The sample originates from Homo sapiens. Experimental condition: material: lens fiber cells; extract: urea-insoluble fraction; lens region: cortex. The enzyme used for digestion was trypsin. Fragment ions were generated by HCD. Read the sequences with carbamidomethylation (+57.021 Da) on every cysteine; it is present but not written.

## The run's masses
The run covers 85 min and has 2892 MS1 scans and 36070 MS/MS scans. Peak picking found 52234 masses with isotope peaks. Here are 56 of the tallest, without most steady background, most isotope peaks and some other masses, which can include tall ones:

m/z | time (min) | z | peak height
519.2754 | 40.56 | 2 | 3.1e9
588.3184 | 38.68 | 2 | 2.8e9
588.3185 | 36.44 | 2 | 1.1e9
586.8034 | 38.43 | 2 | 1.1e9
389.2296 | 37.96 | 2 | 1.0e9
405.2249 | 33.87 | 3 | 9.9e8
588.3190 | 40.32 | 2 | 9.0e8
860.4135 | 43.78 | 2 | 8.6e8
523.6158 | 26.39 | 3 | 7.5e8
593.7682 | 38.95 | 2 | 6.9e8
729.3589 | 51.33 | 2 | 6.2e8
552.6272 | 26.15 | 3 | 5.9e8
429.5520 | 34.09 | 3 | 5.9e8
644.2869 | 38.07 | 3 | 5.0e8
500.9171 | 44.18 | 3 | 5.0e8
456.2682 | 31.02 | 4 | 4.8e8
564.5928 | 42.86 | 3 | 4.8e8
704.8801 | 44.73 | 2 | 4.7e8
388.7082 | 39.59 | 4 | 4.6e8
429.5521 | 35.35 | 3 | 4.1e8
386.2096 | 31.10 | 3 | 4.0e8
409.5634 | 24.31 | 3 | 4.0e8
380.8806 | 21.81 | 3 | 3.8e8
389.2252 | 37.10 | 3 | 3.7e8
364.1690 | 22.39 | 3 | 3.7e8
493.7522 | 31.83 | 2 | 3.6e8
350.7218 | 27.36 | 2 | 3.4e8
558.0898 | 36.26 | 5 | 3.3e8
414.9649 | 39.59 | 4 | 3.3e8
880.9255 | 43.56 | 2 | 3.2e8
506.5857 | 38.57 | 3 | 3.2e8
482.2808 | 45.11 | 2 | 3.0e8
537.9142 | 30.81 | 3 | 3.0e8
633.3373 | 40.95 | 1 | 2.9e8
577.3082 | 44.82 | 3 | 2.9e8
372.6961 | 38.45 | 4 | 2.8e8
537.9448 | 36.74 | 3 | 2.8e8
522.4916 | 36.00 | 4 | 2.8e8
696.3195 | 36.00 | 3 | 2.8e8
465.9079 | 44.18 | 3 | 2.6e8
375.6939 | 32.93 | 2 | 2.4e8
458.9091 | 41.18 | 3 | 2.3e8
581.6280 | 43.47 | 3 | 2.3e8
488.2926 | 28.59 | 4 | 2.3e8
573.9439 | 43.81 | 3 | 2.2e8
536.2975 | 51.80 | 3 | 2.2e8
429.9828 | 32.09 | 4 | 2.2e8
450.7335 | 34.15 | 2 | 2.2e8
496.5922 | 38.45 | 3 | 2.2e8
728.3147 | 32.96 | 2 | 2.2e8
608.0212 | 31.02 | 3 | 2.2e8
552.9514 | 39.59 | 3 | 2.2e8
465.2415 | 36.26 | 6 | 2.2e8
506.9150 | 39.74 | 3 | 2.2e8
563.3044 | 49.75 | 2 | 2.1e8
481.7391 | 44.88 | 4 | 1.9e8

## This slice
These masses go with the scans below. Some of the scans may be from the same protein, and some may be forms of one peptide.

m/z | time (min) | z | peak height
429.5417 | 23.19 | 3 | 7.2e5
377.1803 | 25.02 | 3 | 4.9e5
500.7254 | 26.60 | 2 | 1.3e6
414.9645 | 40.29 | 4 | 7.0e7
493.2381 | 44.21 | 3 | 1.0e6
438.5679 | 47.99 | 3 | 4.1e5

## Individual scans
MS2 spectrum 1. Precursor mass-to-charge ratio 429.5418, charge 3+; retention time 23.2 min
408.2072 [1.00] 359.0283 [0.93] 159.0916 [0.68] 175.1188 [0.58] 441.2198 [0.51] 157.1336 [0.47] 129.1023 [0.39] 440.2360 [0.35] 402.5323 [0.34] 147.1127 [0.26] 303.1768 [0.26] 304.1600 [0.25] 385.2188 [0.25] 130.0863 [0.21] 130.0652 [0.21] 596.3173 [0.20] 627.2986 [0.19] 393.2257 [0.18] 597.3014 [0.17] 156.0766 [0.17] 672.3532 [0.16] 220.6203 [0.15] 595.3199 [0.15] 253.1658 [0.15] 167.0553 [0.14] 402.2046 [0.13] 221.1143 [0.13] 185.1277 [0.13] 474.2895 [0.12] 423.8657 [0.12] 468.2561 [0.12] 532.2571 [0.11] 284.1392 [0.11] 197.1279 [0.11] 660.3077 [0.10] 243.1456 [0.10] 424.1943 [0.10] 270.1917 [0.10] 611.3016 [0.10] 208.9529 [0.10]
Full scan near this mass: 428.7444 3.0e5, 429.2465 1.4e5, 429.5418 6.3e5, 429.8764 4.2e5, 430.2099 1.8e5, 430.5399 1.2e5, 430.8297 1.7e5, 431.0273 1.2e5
Putative peptide: IRDM(+15.99)QWHQ(+0.98)R
Confidence: very likely
Fragment assignments: 175.1188 (y1) | 304.1600 (y2) | 441.2198 (y3) | 221.1143 (y3(2+)) | 627.2986 (y4) | 270.1917 (b2) | 385.2188 (b3) | 532.2571 (b4) | 660.3077 (b5) | 424.1943 (y3-NH3) | 253.1658 (b2-NH3) | 468.2561 (b4-CH4SO) | 596.3173 (b5-CH4SO) | 408.2072 (prec-CH4SO(3+)) | 423.8657 (prec-NH3(3+)) | 159.0916 (imm. W)

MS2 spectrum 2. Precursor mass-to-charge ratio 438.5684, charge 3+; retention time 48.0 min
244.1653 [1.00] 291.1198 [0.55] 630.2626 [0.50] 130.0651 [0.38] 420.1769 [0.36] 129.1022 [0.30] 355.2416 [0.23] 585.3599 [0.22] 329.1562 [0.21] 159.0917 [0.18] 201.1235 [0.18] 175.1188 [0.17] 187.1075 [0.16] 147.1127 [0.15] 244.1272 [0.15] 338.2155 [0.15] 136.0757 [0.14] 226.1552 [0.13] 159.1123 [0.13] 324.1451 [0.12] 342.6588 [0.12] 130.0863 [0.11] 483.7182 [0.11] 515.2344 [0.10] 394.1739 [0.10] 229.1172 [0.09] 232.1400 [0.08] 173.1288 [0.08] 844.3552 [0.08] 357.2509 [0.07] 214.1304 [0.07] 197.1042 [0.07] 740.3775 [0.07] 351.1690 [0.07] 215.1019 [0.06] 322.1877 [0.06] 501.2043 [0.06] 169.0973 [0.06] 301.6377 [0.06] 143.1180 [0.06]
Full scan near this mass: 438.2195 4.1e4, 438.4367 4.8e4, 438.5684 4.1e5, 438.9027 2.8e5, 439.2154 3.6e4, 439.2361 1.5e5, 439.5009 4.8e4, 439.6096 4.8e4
Putative peptide: GRDWN(+0.98)VDLIPK
Confidence: near certain
Fragment assignments: 147.1127 (y1) | 244.1653 (y2) | 357.2509 (y3) | 585.3599 (y5) | 214.1304 (b2) | 329.1562 (b3) | 515.2344 (b4) | 630.2626 (b5) | 844.3552 (b7) | 129.1022 (y1-H2O) | 130.0863 (y1-NH3) | 226.1552 (y2-H2O) | 197.1042 (b2-NH3) | 159.0917 (imm. W)

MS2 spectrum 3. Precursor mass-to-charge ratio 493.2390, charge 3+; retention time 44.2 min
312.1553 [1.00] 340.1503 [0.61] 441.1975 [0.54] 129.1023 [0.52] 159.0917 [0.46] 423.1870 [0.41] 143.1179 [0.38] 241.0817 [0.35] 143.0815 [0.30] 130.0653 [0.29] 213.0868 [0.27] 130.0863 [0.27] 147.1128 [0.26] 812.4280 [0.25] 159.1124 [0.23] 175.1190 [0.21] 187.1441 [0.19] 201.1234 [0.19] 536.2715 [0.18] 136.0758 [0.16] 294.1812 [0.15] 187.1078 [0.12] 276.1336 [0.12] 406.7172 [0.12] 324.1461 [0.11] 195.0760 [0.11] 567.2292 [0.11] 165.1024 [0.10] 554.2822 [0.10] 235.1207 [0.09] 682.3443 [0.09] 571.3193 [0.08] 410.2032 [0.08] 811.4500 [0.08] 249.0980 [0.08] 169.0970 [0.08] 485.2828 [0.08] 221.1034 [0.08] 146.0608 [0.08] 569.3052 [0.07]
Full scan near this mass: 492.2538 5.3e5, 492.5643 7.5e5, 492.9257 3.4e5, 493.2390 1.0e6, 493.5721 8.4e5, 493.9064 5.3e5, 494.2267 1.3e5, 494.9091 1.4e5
Putative peptide: N(+0.98)LPDP(+15.99)GKAQDFMK
Confidence: long shot
Also possible: SYRFYHNNTFK as its M+1 isotope (long shot); N(+0.98)LPDPGKAQDFM(+15.99)K (long shot)
Fragment assignments under the best match: 147.1128 (y1) | 441.1975 (b4) | 129.1023 (y1-H2O) | 130.0863 (y1-NH3) | 423.1870 (b4-H2O) | 201.1234 (a2)

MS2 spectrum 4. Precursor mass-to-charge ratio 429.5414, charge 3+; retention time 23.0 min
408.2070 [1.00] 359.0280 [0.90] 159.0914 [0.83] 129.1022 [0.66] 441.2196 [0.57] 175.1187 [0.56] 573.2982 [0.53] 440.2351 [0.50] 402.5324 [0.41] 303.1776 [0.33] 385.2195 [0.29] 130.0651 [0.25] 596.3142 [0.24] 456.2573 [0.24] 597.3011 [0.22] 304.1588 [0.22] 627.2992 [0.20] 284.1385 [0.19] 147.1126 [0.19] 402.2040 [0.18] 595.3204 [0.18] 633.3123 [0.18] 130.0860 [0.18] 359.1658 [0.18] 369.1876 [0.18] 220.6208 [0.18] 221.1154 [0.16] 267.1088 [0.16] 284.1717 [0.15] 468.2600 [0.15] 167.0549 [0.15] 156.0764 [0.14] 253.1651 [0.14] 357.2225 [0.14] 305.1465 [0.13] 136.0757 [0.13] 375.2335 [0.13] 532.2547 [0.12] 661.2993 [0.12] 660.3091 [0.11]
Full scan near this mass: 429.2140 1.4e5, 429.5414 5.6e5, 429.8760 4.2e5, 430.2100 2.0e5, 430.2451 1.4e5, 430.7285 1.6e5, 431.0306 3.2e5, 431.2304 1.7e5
The same precursor as scan 1 and at about the same time. Shared peaks include that scan's b3, b4, b5, y1, y2, y3, y3(2+) and y4.
Putative peptide: IRDM(+15.99)QWHQ(+0.98)R
Confidence: very likely
Fragment assignments: 175.1187 (y1) | 304.1588 (y2) | 441.2196 (y3) | 221.1154 (y3(2+)) | 627.2992 (y4) | 385.2195 (b3) | 532.2547 (b4) | 660.3091 (b5) | 253.1651 (b2-NH3) | 596.3142 (b5-CH4SO) | 357.2225 (a3) | 408.2070 (prec-CH4SO(3+)) | 159.0914 (imm. W)

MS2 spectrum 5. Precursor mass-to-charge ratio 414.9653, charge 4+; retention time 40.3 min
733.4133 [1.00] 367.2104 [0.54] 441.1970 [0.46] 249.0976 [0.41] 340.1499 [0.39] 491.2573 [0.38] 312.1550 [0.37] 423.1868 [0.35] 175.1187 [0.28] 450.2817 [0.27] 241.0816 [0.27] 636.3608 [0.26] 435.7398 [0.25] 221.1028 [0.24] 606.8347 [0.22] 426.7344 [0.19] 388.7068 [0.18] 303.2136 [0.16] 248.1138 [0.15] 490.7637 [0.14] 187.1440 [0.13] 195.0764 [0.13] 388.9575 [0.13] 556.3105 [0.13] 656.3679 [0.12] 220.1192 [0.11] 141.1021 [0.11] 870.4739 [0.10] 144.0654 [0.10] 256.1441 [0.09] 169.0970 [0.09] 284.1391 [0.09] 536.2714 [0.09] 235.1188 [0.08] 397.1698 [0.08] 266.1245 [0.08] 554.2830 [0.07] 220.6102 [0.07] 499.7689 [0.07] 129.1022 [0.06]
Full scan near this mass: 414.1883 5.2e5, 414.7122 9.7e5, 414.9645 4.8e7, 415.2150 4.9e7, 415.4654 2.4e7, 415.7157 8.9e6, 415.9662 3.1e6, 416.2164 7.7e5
Putative peptide: unidentified

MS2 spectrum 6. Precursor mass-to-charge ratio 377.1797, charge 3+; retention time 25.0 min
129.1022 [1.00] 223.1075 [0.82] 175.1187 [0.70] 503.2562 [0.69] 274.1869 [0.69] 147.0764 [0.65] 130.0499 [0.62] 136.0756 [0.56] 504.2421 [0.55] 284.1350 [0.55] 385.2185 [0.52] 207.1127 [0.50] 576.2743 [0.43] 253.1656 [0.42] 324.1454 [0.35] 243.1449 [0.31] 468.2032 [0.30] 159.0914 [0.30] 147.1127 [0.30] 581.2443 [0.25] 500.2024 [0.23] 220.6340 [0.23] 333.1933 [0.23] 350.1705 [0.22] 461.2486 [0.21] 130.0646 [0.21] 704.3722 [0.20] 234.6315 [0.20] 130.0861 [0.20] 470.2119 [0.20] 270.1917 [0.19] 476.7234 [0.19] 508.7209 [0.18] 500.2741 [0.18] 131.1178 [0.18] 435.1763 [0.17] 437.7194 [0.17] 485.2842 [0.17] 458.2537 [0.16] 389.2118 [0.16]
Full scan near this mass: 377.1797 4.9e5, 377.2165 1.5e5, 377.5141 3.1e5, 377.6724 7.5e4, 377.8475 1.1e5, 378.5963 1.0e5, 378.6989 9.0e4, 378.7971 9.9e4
Relative to scan 4, the neutral mass is about 157.09 Da lighter. Shared peaks include that scan's b3. Moved by the same mass: that scan's y2 to 147.0764 (y1 here), y3 to 284.1350 (y2 here), y4 to 470.2119 (y3 here).
Putative peptide: IRDM(+15.99)QWHQ
Confidence: near certain
Fragment assignments: 147.0764 (y1) | 284.1350 (y2) | 470.2119 (y3) | 508.7209 (y7(2+)) | 270.1917 (b2) | 385.2185 (b3) | 130.0499 (y1-NH3) | 581.2443 (y4-NH3) | 476.7234 (y7-CH4SO(2+)) | 500.2024 (y7-NH3(2+)) | 253.1656 (b2-NH3) | 159.0914 (imm. W)

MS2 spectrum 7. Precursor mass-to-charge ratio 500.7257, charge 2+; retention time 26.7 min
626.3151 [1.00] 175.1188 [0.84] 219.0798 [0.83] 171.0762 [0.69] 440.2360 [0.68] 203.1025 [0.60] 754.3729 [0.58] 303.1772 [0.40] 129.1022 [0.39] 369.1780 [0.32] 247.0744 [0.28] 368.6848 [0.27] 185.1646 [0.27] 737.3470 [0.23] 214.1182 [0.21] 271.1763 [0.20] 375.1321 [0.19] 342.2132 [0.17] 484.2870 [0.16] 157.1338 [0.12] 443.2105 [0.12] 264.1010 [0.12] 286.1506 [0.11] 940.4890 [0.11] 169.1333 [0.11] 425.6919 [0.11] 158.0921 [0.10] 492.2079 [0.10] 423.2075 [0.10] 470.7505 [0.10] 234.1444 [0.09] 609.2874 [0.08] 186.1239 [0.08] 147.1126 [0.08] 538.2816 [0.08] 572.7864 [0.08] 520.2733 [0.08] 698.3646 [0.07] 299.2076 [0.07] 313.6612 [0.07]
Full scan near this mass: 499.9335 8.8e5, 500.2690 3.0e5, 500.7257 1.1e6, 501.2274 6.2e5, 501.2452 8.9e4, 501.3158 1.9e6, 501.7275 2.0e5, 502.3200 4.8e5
Putative peptide: DMQWHQR
Confidence: near certain
Fragment assignments: 175.1188 (y1) | 303.1772 (y2) | 440.2360 (y3) | 626.3151 (y4) | 313.6612 (y4(2+)) | 754.3729 (y5) | 443.2105 (y6(2+)) | 247.0744 (b2) | 375.1321 (b3) | 158.0921 (y1-NH3) | 286.1506 (y2-NH3) | 423.2075 (y3-NH3) | 609.2874 (y4-NH3) | 737.3470 (y5-NH3) | 369.1780 (y5-NH3(2+)) | 219.0798 (a2) | 492.2079 (prec-NH3(2+))

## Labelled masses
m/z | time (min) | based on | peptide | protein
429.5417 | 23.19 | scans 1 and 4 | IRDM(+15.99)QWHQ(+0.98)R | CRYBB2
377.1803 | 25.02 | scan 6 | IRDM(+15.99)QWHQ | CRYBB2
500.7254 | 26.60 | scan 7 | DMQWHQR | CRYBB2
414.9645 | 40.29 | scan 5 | not assigned | -
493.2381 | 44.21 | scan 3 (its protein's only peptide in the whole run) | N(+0.98)LPDP(+15.99)GKAQDFMK (only a guess) | PDS5B, if the peptide is right (rests on one peptide)
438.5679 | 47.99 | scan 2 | GRDWN(+0.98)VDLIPK | GDI1 (or a close relative)

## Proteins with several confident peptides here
- Scans 1, 4, 6 and 7: 3 peptides of Beta-crystallin B2 (CRYBB2, P43320). These scans cover residues 190-198 of its 205 residues.